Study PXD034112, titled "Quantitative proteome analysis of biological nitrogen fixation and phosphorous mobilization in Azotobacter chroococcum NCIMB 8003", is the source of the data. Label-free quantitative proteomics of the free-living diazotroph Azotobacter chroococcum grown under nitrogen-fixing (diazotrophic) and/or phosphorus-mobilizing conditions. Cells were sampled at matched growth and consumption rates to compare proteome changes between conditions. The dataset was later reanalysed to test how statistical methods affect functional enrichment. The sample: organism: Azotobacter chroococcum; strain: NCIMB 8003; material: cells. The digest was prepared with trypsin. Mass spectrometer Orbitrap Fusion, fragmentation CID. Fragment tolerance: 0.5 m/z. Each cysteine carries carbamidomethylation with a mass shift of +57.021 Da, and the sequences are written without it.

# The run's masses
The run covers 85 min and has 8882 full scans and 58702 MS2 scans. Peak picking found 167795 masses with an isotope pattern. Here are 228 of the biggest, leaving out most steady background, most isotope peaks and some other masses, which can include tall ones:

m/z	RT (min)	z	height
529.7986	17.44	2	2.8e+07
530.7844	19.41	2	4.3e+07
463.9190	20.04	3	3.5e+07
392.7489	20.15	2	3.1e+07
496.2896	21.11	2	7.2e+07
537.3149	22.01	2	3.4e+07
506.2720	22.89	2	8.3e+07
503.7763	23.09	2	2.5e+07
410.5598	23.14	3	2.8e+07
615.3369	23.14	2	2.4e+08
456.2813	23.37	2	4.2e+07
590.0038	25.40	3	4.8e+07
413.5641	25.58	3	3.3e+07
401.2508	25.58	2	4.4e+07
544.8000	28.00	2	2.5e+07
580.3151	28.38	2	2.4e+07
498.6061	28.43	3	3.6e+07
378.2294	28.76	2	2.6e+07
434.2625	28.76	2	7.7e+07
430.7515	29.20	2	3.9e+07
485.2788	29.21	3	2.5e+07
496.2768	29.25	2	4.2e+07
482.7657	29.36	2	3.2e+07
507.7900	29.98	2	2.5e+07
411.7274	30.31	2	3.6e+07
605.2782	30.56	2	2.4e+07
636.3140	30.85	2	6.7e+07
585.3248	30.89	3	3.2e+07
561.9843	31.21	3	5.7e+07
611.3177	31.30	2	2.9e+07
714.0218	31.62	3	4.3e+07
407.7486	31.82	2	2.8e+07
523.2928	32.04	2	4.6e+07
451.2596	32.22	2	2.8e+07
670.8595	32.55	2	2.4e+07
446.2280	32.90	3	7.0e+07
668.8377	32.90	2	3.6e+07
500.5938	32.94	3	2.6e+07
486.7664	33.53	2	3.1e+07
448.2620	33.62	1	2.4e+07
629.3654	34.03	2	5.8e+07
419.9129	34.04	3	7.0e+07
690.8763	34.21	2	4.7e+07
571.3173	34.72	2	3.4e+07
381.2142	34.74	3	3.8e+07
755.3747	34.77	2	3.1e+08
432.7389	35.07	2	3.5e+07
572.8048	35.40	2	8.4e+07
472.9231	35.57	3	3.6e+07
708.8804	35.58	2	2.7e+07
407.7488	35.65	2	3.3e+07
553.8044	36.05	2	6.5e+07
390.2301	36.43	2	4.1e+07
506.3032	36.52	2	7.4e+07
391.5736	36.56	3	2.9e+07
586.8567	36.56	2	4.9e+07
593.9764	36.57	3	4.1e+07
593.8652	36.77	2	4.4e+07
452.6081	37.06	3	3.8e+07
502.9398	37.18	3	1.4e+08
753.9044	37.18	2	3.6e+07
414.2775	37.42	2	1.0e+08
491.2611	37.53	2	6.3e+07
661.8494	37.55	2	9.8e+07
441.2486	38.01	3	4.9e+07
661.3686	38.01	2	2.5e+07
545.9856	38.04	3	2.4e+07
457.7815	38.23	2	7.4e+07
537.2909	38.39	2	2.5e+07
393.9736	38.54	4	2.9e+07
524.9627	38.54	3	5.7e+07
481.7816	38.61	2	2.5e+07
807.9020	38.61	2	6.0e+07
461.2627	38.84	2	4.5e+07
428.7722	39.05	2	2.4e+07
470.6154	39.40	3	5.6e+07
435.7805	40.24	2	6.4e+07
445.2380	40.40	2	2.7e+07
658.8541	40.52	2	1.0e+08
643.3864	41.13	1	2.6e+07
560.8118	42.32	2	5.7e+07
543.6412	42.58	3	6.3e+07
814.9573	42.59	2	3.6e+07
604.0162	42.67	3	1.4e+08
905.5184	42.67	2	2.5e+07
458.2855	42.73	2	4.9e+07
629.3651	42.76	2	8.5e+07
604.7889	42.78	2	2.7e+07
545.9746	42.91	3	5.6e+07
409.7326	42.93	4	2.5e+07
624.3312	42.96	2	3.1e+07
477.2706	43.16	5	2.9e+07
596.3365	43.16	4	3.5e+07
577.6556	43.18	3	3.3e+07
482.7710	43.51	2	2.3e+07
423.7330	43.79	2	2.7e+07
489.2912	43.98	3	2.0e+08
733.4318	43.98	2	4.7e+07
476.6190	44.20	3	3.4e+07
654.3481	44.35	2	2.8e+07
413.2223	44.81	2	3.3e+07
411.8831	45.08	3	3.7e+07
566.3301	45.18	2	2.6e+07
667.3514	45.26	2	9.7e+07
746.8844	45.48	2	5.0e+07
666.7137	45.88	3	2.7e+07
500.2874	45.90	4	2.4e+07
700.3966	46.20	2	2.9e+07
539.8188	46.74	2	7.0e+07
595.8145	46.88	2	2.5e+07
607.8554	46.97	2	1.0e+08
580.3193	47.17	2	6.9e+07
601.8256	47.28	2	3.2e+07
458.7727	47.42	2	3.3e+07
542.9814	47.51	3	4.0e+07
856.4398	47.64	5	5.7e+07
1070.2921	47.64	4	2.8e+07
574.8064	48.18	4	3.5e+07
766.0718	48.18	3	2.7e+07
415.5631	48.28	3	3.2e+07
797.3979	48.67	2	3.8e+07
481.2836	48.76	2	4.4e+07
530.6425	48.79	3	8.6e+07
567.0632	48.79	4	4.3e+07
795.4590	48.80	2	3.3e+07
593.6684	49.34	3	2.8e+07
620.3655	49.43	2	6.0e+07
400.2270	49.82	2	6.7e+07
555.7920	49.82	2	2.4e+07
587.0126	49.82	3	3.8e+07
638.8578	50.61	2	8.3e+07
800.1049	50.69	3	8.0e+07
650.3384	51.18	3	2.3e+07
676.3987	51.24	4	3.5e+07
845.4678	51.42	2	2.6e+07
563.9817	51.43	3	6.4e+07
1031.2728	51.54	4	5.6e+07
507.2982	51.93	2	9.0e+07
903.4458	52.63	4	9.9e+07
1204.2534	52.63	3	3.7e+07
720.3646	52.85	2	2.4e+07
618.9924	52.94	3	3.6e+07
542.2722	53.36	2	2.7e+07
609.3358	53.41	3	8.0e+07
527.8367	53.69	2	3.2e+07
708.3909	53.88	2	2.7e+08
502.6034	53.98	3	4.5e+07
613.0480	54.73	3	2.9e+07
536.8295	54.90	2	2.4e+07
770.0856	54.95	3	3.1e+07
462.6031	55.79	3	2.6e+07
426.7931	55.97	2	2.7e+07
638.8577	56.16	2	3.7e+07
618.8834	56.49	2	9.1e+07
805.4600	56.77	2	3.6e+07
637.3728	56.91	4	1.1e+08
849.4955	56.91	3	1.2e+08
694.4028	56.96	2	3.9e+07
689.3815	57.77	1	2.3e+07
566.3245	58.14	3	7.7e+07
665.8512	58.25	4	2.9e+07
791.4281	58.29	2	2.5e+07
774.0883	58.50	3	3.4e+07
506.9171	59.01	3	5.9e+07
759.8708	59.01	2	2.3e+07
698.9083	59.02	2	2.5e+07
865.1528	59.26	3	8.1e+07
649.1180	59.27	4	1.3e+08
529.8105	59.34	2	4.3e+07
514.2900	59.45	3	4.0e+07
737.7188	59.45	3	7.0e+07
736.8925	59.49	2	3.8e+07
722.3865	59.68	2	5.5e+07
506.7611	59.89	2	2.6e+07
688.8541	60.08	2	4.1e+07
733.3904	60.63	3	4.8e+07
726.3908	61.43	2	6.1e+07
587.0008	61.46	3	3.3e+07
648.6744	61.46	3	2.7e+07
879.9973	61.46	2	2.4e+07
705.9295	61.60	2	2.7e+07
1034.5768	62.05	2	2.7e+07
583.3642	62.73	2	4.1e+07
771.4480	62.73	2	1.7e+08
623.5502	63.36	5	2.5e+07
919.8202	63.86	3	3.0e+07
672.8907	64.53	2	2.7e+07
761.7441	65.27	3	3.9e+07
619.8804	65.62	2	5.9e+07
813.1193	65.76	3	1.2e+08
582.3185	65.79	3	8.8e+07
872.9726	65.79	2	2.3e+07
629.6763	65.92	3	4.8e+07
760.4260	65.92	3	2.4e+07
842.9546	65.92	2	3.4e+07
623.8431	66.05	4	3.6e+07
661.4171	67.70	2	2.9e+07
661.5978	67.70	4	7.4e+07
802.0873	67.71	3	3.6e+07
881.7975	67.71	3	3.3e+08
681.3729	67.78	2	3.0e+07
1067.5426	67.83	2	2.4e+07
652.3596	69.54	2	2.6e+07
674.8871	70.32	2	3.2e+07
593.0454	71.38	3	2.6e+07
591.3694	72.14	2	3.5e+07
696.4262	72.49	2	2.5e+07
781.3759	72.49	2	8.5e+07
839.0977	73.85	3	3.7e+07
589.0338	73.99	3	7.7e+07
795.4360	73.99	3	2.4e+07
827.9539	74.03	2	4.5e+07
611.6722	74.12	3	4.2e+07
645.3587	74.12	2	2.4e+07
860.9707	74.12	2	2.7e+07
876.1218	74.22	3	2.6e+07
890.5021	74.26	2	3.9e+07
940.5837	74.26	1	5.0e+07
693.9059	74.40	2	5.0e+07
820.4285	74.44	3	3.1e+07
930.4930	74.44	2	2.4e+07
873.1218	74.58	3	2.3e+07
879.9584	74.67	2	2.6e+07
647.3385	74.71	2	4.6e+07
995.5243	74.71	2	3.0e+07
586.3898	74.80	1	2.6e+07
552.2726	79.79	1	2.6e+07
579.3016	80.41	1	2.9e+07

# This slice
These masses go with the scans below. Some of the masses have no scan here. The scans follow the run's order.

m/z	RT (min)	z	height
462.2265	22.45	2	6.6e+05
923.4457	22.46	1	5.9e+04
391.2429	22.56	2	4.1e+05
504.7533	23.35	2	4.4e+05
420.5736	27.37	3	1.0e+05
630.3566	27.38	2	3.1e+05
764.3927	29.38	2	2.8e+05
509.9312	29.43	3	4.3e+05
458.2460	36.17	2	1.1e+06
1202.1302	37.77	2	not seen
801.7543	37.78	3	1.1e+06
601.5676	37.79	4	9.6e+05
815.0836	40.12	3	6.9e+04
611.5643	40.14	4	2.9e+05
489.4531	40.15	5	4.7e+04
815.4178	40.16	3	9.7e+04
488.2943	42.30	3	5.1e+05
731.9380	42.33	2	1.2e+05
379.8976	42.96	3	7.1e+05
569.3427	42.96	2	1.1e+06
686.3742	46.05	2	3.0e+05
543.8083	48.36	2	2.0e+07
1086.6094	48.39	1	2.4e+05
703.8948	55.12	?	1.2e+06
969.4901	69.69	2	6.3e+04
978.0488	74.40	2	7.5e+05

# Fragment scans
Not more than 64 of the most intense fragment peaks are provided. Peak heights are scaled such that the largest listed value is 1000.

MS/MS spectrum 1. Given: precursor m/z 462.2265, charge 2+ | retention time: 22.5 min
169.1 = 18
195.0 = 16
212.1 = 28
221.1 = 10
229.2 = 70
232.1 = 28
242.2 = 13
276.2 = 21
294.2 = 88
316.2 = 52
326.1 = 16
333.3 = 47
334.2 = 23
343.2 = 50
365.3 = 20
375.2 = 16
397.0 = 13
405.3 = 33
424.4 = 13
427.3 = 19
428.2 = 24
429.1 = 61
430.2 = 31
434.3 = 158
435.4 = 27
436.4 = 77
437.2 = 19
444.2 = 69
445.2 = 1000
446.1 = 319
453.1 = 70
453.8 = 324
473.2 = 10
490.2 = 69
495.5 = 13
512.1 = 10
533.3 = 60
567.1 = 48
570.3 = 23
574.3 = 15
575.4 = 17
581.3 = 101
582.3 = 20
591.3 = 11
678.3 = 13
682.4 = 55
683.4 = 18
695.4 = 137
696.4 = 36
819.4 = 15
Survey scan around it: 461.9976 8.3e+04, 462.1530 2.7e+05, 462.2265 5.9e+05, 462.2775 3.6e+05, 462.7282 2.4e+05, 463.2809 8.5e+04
Marked peaks: 232.1 (y2), 333.3 (y3), 434.3 (y4), 581.3 (y5), 695.4 (y6), 405.3 (y7²⁺), 229.2 (b2), 343.2 (b3), 490.2 (b4), 591.3 (b5), 316.2 (y3-NH3), 212.1 (b2-NH3), 435.4 (y4 13C), 582.3 (y5 13C), 696.4 (y6 13C)
Proposed peptide: NNNFTTGR
Match confidence: confident

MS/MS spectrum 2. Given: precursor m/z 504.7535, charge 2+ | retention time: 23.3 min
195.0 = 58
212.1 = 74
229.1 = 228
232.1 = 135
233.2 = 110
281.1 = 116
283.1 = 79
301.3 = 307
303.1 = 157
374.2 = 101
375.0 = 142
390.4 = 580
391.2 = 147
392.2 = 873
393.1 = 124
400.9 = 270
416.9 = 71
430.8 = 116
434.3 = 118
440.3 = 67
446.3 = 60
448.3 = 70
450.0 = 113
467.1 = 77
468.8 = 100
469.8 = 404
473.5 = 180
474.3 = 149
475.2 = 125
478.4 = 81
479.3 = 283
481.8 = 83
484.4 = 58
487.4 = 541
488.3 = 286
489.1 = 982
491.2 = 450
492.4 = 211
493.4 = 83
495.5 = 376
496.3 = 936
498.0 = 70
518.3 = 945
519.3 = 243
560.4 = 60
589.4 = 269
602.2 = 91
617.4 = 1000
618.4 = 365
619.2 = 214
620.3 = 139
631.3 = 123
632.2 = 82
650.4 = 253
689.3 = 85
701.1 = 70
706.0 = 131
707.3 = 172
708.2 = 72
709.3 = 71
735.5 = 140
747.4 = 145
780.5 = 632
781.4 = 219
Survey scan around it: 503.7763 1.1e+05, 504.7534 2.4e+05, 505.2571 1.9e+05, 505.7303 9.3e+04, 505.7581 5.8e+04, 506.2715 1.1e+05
Marked peaks: 232.1 (y2), 303.1 (y3), 390.4 (y4), 518.3 (y5), 617.4 (y6), 780.5 (y7), 229.1 (b2), 392.2 (b3), 491.2 (b4), 212.1 (b2-NH3), 374.2 (b3-H2O), 689.3 (b6-NH3), 495.5 (p-H2O²⁺), 391.2 (y4 13C), 393.1 (b3 13C), 519.3 (y5 13C), 618.4 (y6 13C), 781.4 (y7 13C)
Proposed peptide: NNYVQSAGR
Match confidence: confident

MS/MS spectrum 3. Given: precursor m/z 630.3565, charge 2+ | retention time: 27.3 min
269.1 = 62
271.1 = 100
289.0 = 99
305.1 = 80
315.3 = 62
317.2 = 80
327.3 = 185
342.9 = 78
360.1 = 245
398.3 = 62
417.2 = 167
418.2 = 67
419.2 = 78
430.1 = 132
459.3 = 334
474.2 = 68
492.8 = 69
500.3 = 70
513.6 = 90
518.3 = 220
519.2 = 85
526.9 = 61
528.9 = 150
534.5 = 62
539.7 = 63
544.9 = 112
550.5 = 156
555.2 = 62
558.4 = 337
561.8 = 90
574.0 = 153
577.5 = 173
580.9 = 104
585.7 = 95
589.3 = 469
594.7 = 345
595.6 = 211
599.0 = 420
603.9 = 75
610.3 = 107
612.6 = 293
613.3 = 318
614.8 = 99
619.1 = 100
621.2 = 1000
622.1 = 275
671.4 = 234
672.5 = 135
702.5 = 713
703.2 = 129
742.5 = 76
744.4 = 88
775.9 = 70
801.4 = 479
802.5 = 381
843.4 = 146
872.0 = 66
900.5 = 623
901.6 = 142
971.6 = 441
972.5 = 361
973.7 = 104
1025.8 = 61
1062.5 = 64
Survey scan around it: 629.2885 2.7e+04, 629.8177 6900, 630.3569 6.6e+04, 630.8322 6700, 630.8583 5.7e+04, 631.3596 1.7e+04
Marked peaks: 417.2 (y5), 518.3 (y6), 589.3 (y7), 702.5 (y8), 801.4 (y9), 900.5 (y10), 971.6 (y11), 550.5 (y12²⁺), 459.3 (b4), 558.4 (b5), 671.4 (b6), 742.5 (b7), 843.4 (b8), 500.3 (y6-H2O), 271.1 (b2-H2O), 360.1 (y4 or b3), 621.2 (p-H2O²⁺), 519.2 (y6 13C), 672.5 (b6 13C), 901.6 (y10 13C)
Proposed peptide: CKAVVLATGGAGR
Match confidence: confident

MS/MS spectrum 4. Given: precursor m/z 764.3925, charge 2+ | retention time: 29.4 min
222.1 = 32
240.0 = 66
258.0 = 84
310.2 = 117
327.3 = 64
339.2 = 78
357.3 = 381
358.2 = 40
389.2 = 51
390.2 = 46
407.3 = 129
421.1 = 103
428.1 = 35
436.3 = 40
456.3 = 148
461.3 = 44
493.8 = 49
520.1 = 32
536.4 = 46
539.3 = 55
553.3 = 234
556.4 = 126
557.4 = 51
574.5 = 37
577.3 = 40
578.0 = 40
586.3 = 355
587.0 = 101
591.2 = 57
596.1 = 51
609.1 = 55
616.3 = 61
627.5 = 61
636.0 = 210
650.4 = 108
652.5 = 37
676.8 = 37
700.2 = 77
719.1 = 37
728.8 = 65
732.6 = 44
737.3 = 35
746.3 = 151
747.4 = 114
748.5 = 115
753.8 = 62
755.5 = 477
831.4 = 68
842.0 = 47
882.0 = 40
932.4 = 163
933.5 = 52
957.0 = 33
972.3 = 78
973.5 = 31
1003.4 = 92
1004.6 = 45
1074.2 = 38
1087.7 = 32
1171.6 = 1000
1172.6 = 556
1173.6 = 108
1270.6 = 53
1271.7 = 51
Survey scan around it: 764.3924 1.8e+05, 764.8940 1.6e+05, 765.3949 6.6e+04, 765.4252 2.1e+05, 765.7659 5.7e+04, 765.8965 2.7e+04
Marked peaks: 556.4 (y5), 831.4 (y7), 932.4 (y8), 1003.4 (y9), 1171.6 (y11), 586.3 (y11²⁺), 1270.6 (y12), 636.0 (y12²⁺), 258.0 (b2), 357.3 (b3), 972.3 (b9), 327.3 (y3-H2O), 539.3 (y5-NH3), 407.3 (y7-H2O²⁺), 240.0 (b2-H2O), 339.2 (b3-H2O), 436.3 (b4-H2O), 755.5 (p-H2O²⁺), 358.2 (b3 13C), 557.4 (y5 13C), 933.5 (y8 13C), 973.5 (b9 13C), 1172.6 (y11 13C), 1271.7 (y12 13C)
Proposed peptide: EKVPAATCDNPVAR
Match confidence: confident

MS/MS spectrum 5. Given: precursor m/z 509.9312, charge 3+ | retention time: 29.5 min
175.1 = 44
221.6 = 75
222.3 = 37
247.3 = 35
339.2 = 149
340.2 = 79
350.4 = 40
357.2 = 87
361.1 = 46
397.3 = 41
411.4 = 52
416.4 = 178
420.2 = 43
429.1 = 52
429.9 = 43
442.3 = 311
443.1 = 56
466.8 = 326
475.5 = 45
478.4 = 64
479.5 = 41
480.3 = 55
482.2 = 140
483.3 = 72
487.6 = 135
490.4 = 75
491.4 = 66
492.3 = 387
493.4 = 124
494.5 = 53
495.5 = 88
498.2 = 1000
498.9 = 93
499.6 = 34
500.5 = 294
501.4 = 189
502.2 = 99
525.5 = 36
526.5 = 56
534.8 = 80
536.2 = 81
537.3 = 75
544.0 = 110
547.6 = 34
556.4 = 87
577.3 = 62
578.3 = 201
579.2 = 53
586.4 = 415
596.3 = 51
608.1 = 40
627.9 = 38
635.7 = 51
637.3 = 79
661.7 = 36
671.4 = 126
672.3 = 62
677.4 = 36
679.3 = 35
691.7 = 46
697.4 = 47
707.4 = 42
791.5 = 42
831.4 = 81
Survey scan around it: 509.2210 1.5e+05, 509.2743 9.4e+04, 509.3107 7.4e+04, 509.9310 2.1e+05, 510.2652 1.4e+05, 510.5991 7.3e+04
Same neutral mass as scan 4, at another charge and at about the same time. Recurring here: that scan's b3, y5, y7 and y11²⁺.
Marked peaks: 175.1 (y1), 442.3 (y4), 556.4 (y5), 671.4 (y6), 831.4 (y7), 416.4 (y7²⁺), 466.8 (y8²⁺), 586.4 (y11²⁺), 357.2 (b3), 596.3 (b6), 697.4 (b7), 544.0 (b10²⁺), 677.4 (b13²⁺), 339.2 (b3-H2O), 578.3 (b6-H2O), 534.8 (b10-H2O²⁺), 443.1 (y4 13C), 579.2 (b6-H2O 13C), 672.3 (y6 13C)
Proposed peptide: EKVPAATCDNPVAR
Match confidence: confident

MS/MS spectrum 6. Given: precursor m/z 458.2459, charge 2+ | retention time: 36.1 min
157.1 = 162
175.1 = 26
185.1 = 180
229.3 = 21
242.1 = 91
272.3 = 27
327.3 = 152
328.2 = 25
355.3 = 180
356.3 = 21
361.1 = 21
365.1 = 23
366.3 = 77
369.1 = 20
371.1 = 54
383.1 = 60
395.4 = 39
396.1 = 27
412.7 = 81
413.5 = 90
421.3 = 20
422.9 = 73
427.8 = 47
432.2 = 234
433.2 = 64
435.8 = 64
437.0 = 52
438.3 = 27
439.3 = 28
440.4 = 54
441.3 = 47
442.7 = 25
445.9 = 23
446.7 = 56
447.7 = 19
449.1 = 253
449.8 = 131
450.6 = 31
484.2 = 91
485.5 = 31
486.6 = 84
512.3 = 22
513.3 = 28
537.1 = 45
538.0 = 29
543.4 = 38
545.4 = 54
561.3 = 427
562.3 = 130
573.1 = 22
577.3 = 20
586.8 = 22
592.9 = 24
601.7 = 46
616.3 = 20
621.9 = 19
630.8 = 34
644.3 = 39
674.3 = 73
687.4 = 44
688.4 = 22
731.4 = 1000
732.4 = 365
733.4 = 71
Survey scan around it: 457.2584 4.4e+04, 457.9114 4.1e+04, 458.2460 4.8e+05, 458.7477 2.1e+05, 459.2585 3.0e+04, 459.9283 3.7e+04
Marked peaks: 175.1 (y1), 272.3 (y2), 432.2 (y3), 561.3 (y4), 674.3 (y5), 731.4 (y6), 185.1 (b2), 242.1 (b3), 355.3 (b4), 484.2 (b5), 644.3 (b6), 327.3 (a4), 157.1 (a2 or y1-H2O), 449.1 (p-H2O²⁺), 356.3 (b4 13C), 433.2 (y3 13C), 562.3 (y4 13C), 732.4 (y6 13C)
Proposed peptide: AIGLECPR
Match confidence: confident

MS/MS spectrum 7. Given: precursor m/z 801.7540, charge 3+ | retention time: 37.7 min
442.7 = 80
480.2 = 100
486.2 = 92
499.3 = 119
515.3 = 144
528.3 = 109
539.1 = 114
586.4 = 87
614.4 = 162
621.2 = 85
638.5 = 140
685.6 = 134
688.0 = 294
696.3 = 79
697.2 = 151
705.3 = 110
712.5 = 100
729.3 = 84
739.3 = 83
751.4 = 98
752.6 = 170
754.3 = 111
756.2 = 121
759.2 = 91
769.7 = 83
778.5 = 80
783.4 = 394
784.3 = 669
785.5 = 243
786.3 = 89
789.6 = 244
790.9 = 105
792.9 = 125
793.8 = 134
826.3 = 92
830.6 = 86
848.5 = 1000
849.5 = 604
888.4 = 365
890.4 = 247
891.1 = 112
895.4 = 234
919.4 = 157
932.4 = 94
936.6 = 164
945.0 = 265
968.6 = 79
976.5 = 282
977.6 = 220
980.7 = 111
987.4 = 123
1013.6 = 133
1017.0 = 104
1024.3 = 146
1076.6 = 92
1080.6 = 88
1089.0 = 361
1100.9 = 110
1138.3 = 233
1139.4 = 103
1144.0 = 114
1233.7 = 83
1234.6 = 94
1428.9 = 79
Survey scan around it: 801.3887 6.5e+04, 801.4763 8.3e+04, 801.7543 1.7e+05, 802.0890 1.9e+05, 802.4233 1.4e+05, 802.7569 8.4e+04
Marked peaks: 751.4 (y6), 848.5 (y7), 976.5 (y8), 1233.7 (y11), 696.3 (y13²⁺), 895.4 (y17²⁺), 945.0 (y18²⁺), 980.7 (y19²⁺), 1024.3 (y20²⁺), 1089.0 (y21²⁺), 1138.3 (y22²⁺), 515.3 (b5), 614.4 (b6), 778.5 (b16²⁺), 783.4 (b8-NH3), 849.5 (y7 13C), 977.6 (y8 13C)
Proposed peptide: KVESAVADPDSAASVQPAYVDRK
Match confidence: confident

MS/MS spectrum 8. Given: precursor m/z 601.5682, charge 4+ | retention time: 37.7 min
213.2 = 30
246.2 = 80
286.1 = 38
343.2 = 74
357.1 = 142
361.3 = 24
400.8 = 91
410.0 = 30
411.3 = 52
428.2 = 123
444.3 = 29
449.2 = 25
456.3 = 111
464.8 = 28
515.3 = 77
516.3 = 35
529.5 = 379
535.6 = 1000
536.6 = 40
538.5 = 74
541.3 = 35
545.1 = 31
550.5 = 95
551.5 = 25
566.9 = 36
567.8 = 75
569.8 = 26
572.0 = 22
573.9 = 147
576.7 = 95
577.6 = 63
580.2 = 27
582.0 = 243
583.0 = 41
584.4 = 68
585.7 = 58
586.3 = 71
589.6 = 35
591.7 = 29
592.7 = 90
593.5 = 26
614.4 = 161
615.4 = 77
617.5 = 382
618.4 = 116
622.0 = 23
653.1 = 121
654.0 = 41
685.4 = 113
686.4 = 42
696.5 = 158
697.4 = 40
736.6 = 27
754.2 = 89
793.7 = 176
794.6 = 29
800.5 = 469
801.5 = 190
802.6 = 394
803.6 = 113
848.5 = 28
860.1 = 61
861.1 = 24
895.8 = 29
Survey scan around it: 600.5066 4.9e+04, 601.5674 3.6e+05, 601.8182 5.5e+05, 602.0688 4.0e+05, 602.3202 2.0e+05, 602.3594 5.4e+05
The same neutral mass as scan 7, in a different charge state and at about the same time. The peaks in common include that scan's b5, b6, y7 and y13²⁺.
Marked peaks: 848.5 (y7), 582.0 (y10²⁺), 617.5 (y11²⁺), 653.1 (y12²⁺), 696.5 (y13²⁺), 754.2 (y14²⁺), 802.6 (y15²⁺), 535.6 (y15³⁺), 860.1 (y16²⁺), 573.9 (y16³⁺), 357.1 (b3), 444.3 (b4), 515.3 (b5), 614.4 (b6), 685.4 (b7), 800.5 (b8), 400.8 (b8²⁺), 550.5 (b11²⁺), 576.7 (b12-H2O²⁺), 516.3 (b5 13C), 615.4 (b6 13C), 686.4 (b7 13C), 801.5 (b8 13C)
Proposed peptide: KVESAVADPDSAASVQPAYVDRK
Match confidence: confident

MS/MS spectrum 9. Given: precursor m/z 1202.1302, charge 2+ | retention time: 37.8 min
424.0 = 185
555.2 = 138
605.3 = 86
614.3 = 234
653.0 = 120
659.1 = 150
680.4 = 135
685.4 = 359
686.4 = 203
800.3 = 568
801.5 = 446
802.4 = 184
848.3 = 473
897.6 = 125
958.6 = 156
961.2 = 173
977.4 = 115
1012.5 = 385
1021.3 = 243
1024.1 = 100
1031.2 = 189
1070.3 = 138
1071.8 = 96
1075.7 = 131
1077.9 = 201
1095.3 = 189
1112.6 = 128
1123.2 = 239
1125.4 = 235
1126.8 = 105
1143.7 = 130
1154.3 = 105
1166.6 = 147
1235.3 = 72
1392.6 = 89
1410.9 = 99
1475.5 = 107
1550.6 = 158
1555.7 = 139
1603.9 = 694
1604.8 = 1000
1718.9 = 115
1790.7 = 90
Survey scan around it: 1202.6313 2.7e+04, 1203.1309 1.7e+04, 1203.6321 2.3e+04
Same neutral mass as scan 8, at another charge and at about the same time. The peaks in common include scan 8's b6, b7, b8, y7 and y12²⁺.
Marked peaks: 680.4 (y5), 848.3 (y7), 1075.7 (y9), 653.0 (y12²⁺), 1603.9 (y15), 1718.9 (y16), 1024.1 (y20²⁺), 614.3 (b6), 685.4 (b7), 800.3 (b8), 897.6 (b9), 1012.5 (b10), 1555.7 (b16), 958.6 (y8-H2O), 686.4 (b7 13C)
Proposed peptide: KVESAVADPDSAASVQPAYVDRK
Match confidence: probable

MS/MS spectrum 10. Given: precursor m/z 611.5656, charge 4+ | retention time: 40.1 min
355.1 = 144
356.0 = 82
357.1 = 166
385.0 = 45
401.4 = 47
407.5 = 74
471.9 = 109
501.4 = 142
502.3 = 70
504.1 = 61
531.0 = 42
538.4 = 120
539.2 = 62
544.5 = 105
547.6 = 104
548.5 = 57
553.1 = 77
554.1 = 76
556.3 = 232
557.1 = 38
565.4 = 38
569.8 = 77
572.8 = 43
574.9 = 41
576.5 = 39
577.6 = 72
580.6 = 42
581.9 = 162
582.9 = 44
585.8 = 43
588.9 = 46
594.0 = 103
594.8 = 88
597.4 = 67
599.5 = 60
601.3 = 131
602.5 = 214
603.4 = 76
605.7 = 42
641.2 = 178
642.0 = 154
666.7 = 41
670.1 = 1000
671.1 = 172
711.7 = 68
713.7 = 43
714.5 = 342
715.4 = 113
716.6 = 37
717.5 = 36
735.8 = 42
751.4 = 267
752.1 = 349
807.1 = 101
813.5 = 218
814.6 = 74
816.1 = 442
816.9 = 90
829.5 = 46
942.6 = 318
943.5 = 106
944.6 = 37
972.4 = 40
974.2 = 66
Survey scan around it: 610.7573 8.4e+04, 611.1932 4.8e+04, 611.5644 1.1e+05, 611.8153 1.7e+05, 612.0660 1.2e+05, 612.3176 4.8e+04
Marked peaks: 556.3 (y9²⁺), 641.2 (y11²⁺), 670.1 (y12²⁺), 751.4 (y13²⁺), 501.4 (y13³⁺), 816.1 (y14²⁺), 601.3 (b5), 714.5 (b6), 813.5 (b7), 942.6 (b8), 471.9 (b8²⁺), 581.9 (b10²⁺), 807.1 (y14-H2O²⁺), 544.5 (y14³⁺ or b9-H2O²⁺), 715.4 (b6 13C), 814.6 (b7 13C), 943.5 (b8 13C)
Proposed peptide: RVETDLVEYGAVEQHPKMEGR
Match confidence: confident

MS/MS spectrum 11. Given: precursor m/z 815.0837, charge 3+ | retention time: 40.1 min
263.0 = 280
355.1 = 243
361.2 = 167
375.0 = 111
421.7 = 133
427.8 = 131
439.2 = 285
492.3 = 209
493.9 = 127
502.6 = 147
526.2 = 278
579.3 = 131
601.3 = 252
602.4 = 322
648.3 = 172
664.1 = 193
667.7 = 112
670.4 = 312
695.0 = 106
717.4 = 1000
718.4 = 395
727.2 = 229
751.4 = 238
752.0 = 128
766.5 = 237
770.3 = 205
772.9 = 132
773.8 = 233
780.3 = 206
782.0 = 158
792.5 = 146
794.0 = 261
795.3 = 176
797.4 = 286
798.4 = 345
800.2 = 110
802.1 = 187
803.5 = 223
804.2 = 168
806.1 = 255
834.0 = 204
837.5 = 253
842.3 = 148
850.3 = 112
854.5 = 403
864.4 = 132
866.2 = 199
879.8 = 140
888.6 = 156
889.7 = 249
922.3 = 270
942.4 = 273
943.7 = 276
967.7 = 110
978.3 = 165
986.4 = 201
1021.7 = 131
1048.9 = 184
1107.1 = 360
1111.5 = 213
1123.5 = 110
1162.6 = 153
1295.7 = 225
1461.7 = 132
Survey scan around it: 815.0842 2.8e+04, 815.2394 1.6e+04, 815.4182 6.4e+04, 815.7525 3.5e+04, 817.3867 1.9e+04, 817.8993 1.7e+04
Same neutral mass as scan 10, in a different charge state and at about the same time. The peaks in common include that scan's b5, b8 and y13²⁺.
Marked peaks: 361.2 (y3), 492.3 (y4), 717.4 (y6), 854.5 (y7), 1111.5 (y9), 751.4 (y13²⁺), 922.3 (y16²⁺), 601.3 (b5), 942.4 (b8), 1162.6 (b10), 1461.7 (b13), 864.4 (b15²⁺), 602.4 (y5-H2O), 837.5 (y7-NH3), 967.7 (b17-H2O²⁺), 795.3 (b14²⁺ or b7-H2O), 718.4 (y6 13C)
Proposed peptide: RVETDLVEYGAVEQHPKMEGR
Match confidence: probable

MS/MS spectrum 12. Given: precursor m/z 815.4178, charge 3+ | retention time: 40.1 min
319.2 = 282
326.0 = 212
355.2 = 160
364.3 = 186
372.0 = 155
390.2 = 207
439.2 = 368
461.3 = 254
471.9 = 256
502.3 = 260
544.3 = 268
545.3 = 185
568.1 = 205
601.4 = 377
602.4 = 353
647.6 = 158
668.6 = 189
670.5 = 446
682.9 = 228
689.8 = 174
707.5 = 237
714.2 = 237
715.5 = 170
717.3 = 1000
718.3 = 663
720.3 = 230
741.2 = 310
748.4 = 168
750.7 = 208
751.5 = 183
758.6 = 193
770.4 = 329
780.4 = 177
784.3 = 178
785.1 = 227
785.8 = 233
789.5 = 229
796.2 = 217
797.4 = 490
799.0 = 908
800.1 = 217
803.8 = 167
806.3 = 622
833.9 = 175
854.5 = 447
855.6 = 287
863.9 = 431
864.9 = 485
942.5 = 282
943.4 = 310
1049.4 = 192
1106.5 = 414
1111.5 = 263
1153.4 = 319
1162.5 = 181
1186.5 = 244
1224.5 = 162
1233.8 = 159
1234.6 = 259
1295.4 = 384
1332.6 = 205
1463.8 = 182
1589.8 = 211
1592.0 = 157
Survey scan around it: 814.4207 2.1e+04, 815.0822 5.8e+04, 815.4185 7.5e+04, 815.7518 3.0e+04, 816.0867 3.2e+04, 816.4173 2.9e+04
Marked peaks: 717.3 (y6), 854.5 (y7), 1111.5 (y9), 601.4 (b5), 942.5 (b8), 471.9 (b8²⁺), 1162.5 (b10), 1332.6 (b12), 1589.8 (b14), 863.9 (b15²⁺), 1106.5 (b19²⁺), 544.3 (y14³⁺ or b9-H2O²⁺), 855.6 (y7 13C)
Proposed peptide: RVETDLVEYGAVEQHPKMEGR as its M+1 isotope
Match confidence: probable

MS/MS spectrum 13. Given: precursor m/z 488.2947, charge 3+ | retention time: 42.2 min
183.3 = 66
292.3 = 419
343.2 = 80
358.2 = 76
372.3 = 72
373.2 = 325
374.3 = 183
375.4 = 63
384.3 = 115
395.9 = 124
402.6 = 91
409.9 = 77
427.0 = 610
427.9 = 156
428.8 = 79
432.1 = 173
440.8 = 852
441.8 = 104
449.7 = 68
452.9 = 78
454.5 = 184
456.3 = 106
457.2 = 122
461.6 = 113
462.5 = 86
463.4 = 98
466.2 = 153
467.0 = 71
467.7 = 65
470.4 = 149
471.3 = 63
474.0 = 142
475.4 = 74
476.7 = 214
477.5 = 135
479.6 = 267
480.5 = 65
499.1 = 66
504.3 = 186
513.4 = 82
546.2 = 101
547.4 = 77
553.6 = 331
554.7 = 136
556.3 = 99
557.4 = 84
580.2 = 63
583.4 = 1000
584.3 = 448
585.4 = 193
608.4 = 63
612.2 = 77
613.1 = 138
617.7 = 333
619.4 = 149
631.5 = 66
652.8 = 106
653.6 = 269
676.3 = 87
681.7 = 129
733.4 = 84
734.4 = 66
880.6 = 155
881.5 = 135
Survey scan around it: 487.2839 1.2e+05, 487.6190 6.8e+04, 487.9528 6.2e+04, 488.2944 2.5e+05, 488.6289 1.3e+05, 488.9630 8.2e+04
Marked peaks: 373.2 (y3), 583.4 (y5), 292.3 (y5²⁺), 553.6 (y10²⁺), 617.7 (y11²⁺), 652.8 (y12²⁺), 681.7 (y13²⁺), 358.2 (b4), 457.2 (b5), 384.3 (b8²⁺), 880.6 (b9), 440.8 (b9²⁺), 546.2 (b11²⁺), 608.4 (y11-H2O²⁺), 584.3 (y5 13C)
Proposed peptide: TGAQVRGPIPLPTR
Match confidence: confident

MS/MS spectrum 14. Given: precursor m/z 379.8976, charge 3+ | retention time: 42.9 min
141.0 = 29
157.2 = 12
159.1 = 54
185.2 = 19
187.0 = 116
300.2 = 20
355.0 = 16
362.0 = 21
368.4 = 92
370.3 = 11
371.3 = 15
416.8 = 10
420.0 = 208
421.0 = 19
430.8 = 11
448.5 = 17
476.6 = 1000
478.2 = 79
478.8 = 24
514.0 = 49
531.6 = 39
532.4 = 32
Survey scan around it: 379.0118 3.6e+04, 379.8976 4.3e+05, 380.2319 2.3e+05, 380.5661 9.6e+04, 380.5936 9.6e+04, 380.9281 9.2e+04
Marked peaks: 420.0 (y8²⁺), 476.6 (y9²⁺), 187.0 (b2), 300.2 (b3), 159.1 (a2)
Proposed peptide: GEIAHVSALLK
Match confidence: probable

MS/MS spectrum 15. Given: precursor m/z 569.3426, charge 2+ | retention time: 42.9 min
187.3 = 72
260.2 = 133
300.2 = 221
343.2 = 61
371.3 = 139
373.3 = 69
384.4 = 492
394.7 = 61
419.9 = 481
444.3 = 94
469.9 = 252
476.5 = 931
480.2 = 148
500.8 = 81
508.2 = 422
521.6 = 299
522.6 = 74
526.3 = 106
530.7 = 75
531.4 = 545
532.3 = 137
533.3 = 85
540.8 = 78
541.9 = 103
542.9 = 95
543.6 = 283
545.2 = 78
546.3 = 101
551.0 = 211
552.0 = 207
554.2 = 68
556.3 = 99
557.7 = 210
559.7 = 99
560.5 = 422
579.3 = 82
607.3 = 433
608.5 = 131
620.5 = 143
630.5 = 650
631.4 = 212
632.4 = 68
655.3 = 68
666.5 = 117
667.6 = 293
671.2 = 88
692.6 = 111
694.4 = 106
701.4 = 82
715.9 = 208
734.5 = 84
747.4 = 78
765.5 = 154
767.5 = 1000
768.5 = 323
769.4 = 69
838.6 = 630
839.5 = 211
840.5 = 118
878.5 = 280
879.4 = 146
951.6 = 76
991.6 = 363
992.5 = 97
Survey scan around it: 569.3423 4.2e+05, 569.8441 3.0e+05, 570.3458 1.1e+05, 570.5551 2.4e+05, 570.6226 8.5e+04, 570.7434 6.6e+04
Same neutral mass as scan 14, at another charge and at about the same time. Shared peaks include scan 14's b2, b3, y8²⁺ and y9²⁺.
Marked peaks: 260.2 (y2), 373.3 (y3), 444.3 (y4), 531.4 (y5), 630.5 (y6), 767.5 (y7), 384.4 (y7²⁺), 838.6 (y8), 419.9 (y8²⁺), 951.6 (y9), 476.5 (y9²⁺), 540.8 (y10²⁺), 187.3 (b2), 300.2 (b3), 371.3 (b4), 508.2 (b5), 607.3 (b6), 694.4 (b7), 765.5 (b8), 878.5 (b9), 991.6 (b10), 747.4 (b8-H2O), 343.2 (a4), 480.2 (a5), 579.3 (a6), 560.5 (p-H2O²⁺), 532.3 (y5 13C), 608.5 (b6 13C), 631.4 (y6 13C), 768.5 (y7 13C), 839.5 (y8 13C), 879.4 (b9 13C), 992.5 (b10 13C)
Proposed peptide: GEIAHVSALLK
Match confidence: confident

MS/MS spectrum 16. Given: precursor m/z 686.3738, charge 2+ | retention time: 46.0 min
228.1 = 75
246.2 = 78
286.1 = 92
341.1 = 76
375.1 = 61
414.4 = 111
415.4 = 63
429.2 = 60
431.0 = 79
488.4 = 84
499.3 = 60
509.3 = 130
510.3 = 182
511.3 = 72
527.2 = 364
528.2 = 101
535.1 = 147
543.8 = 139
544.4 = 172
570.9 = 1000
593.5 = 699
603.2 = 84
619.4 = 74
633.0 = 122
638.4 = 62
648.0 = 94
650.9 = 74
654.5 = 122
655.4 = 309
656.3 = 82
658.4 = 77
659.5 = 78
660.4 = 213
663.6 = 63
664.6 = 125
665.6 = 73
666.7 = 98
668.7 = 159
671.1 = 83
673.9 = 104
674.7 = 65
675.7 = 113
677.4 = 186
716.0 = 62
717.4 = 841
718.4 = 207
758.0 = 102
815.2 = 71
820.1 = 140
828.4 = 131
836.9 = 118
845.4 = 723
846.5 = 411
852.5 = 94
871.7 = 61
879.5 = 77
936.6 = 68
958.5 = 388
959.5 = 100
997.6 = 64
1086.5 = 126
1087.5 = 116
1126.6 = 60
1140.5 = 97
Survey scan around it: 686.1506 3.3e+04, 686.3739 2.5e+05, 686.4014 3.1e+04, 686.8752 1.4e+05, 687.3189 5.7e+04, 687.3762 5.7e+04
Marked peaks: 246.2 (y2), 375.1 (y3), 488.4 (y4), 603.2 (y5), 660.4 (y6), 717.4 (y7), 845.4 (y8), 958.5 (y9), 1086.5 (y10), 543.8 (y10²⁺), 593.5 (y11²⁺), 286.1 (b3), 414.4 (b4), 527.2 (b5), 655.4 (b6), 997.6 (b10), 1126.6 (b11), 228.1 (y2-H2O), 828.4 (y8-NH3), 509.3 (b5-H2O), 510.3 (b5-NH3), 638.4 (b6-NH3), 499.3 (a5), 677.4 (p-H2O²⁺), 511.3 (b5-NH3 13C), 528.2 (b5 13C), 656.3 (b6 13C), 718.4 (y7 13C), 846.5 (y8 13C), 959.5 (y9 13C)
Proposed peptide: SVVQIQGGDLEAR
Match confidence: confident

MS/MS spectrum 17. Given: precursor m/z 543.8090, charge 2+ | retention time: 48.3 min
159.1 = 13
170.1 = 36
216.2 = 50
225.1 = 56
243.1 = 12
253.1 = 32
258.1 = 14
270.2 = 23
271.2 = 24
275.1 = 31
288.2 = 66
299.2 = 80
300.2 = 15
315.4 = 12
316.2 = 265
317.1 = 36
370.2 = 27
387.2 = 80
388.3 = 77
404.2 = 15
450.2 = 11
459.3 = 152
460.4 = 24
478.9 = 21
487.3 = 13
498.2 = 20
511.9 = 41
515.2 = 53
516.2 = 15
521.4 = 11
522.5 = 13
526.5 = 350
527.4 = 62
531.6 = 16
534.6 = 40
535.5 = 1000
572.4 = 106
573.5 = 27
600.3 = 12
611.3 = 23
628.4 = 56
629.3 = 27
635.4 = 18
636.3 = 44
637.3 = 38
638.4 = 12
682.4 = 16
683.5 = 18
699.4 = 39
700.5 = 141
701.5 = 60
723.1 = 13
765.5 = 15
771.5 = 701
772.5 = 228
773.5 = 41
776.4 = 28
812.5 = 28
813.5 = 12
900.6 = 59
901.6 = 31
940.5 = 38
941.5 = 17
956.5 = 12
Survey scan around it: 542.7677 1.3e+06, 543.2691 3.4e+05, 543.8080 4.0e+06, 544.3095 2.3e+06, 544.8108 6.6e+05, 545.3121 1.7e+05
Marked peaks: 275.1 (y2), 388.3 (y3), 459.3 (y4), 572.4 (y5), 700.5 (y6), 771.5 (y7), 900.6 (y8), 316.2 (b2), 387.2 (b3), 515.2 (b4), 628.4 (b5), 699.4 (b6), 812.5 (b7), 940.5 (b8), 299.2 (b2-NH3), 498.2 (b4-NH3), 611.3 (b5-NH3), 288.2 (a2), 460.4 (y4 13C), 516.2 (b4 13C), 573.5 (y5 13C), 629.3 (b5 13C), 701.5 (y6 13C), 772.5 (y7 13C), 813.5 (b7 13C), 901.6 (y8 13C), 941.5 (b8 13C)
Proposed peptide: WEAQIALQK
Match confidence: confident

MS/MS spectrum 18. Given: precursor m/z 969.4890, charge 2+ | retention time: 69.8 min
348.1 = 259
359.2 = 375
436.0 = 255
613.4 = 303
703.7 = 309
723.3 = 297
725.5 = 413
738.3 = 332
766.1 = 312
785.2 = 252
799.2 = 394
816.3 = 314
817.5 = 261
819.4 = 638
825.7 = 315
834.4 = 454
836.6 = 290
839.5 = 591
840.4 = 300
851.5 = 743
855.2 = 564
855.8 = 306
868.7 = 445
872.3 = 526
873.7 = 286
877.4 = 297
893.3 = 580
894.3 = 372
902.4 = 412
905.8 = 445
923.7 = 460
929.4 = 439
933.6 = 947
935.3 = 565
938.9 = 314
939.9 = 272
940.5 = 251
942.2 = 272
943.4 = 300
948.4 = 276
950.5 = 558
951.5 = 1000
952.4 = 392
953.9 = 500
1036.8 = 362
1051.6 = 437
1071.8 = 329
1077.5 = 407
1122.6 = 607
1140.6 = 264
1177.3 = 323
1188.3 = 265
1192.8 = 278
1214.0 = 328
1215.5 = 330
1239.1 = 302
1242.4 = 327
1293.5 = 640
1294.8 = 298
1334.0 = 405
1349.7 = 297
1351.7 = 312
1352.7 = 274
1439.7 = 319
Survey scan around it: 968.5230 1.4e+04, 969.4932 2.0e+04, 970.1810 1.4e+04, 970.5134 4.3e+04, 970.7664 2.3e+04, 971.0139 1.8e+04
Marked peaks: 348.1 (y3), 723.3 (y6), 851.5 (y7), 950.5 (y8), 1122.6 (y10), 1351.7 (y12), 877.4 (y16²⁺), 816.3 (b8), 1215.5 (b12), 1352.7 (y12 13C)
Proposed peptide: AIVDTSNN[Deamidated]TAVQDLFNSK
Match confidence: likely
Lower-ranked matches: AIVDTSN[Deamidated]NTAVQDLFNSK (unlikely)
The site of the modification is ambiguous.

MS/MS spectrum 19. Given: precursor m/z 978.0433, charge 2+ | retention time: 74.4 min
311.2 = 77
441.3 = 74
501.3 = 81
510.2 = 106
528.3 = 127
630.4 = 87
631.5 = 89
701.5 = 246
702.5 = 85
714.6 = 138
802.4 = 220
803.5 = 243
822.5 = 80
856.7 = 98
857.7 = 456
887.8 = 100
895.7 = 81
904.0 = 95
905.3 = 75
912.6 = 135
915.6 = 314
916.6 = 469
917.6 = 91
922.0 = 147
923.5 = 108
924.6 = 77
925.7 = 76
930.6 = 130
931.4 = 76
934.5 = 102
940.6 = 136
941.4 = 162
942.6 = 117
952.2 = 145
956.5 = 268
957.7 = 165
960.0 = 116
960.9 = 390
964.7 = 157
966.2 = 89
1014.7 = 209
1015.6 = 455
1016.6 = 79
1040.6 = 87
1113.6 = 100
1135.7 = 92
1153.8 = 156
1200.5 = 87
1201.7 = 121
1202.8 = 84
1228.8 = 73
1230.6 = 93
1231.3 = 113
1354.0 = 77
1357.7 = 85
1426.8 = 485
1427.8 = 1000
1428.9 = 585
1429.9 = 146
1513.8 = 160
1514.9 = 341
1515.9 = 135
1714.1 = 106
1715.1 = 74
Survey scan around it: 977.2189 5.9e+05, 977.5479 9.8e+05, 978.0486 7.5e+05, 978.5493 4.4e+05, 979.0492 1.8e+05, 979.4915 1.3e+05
Marked peaks: -
Proposed peptide: unidentified

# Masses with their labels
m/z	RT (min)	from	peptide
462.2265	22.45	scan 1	NNNFTTGR
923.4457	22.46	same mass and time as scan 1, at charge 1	NNNFTTGR
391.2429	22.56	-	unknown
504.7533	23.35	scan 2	NNYVQSAGR
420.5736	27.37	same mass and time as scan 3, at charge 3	CKAVVLATGGAGR
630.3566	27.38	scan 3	CKAVVLATGGAGR
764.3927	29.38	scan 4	EKVPAATCDNPVAR
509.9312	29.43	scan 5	EKVPAATCDNPVAR
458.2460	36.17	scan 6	AIGLECPR
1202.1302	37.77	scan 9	KVESAVADPDSAASVQPAYVDRK
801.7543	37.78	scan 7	KVESAVADPDSAASVQPAYVDRK
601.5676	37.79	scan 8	KVESAVADPDSAASVQPAYVDRK
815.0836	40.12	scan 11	RVETDLVEYGAVEQHPKMEGR
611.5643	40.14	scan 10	RVETDLVEYGAVEQHPKMEGR
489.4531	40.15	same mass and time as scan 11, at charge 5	RVETDLVEYGAVEQHPKMEGR
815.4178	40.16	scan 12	RVETDLVEYGAVEQHPKMEGR as its M+1 isotope
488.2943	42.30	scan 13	TGAQVRGPIPLPTR
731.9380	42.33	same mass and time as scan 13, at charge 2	TGAQVRGPIPLPTR
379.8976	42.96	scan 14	GEIAHVSALLK
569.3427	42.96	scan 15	GEIAHVSALLK
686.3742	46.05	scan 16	SVVQIQGGDLEAR
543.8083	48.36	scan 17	WEAQIALQK
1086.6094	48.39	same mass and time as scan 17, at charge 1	WEAQIALQK
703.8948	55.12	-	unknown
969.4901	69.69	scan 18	AIVDTSNN[Deamidated]TAVQDLFNSK (site uncertain)
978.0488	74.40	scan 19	unknown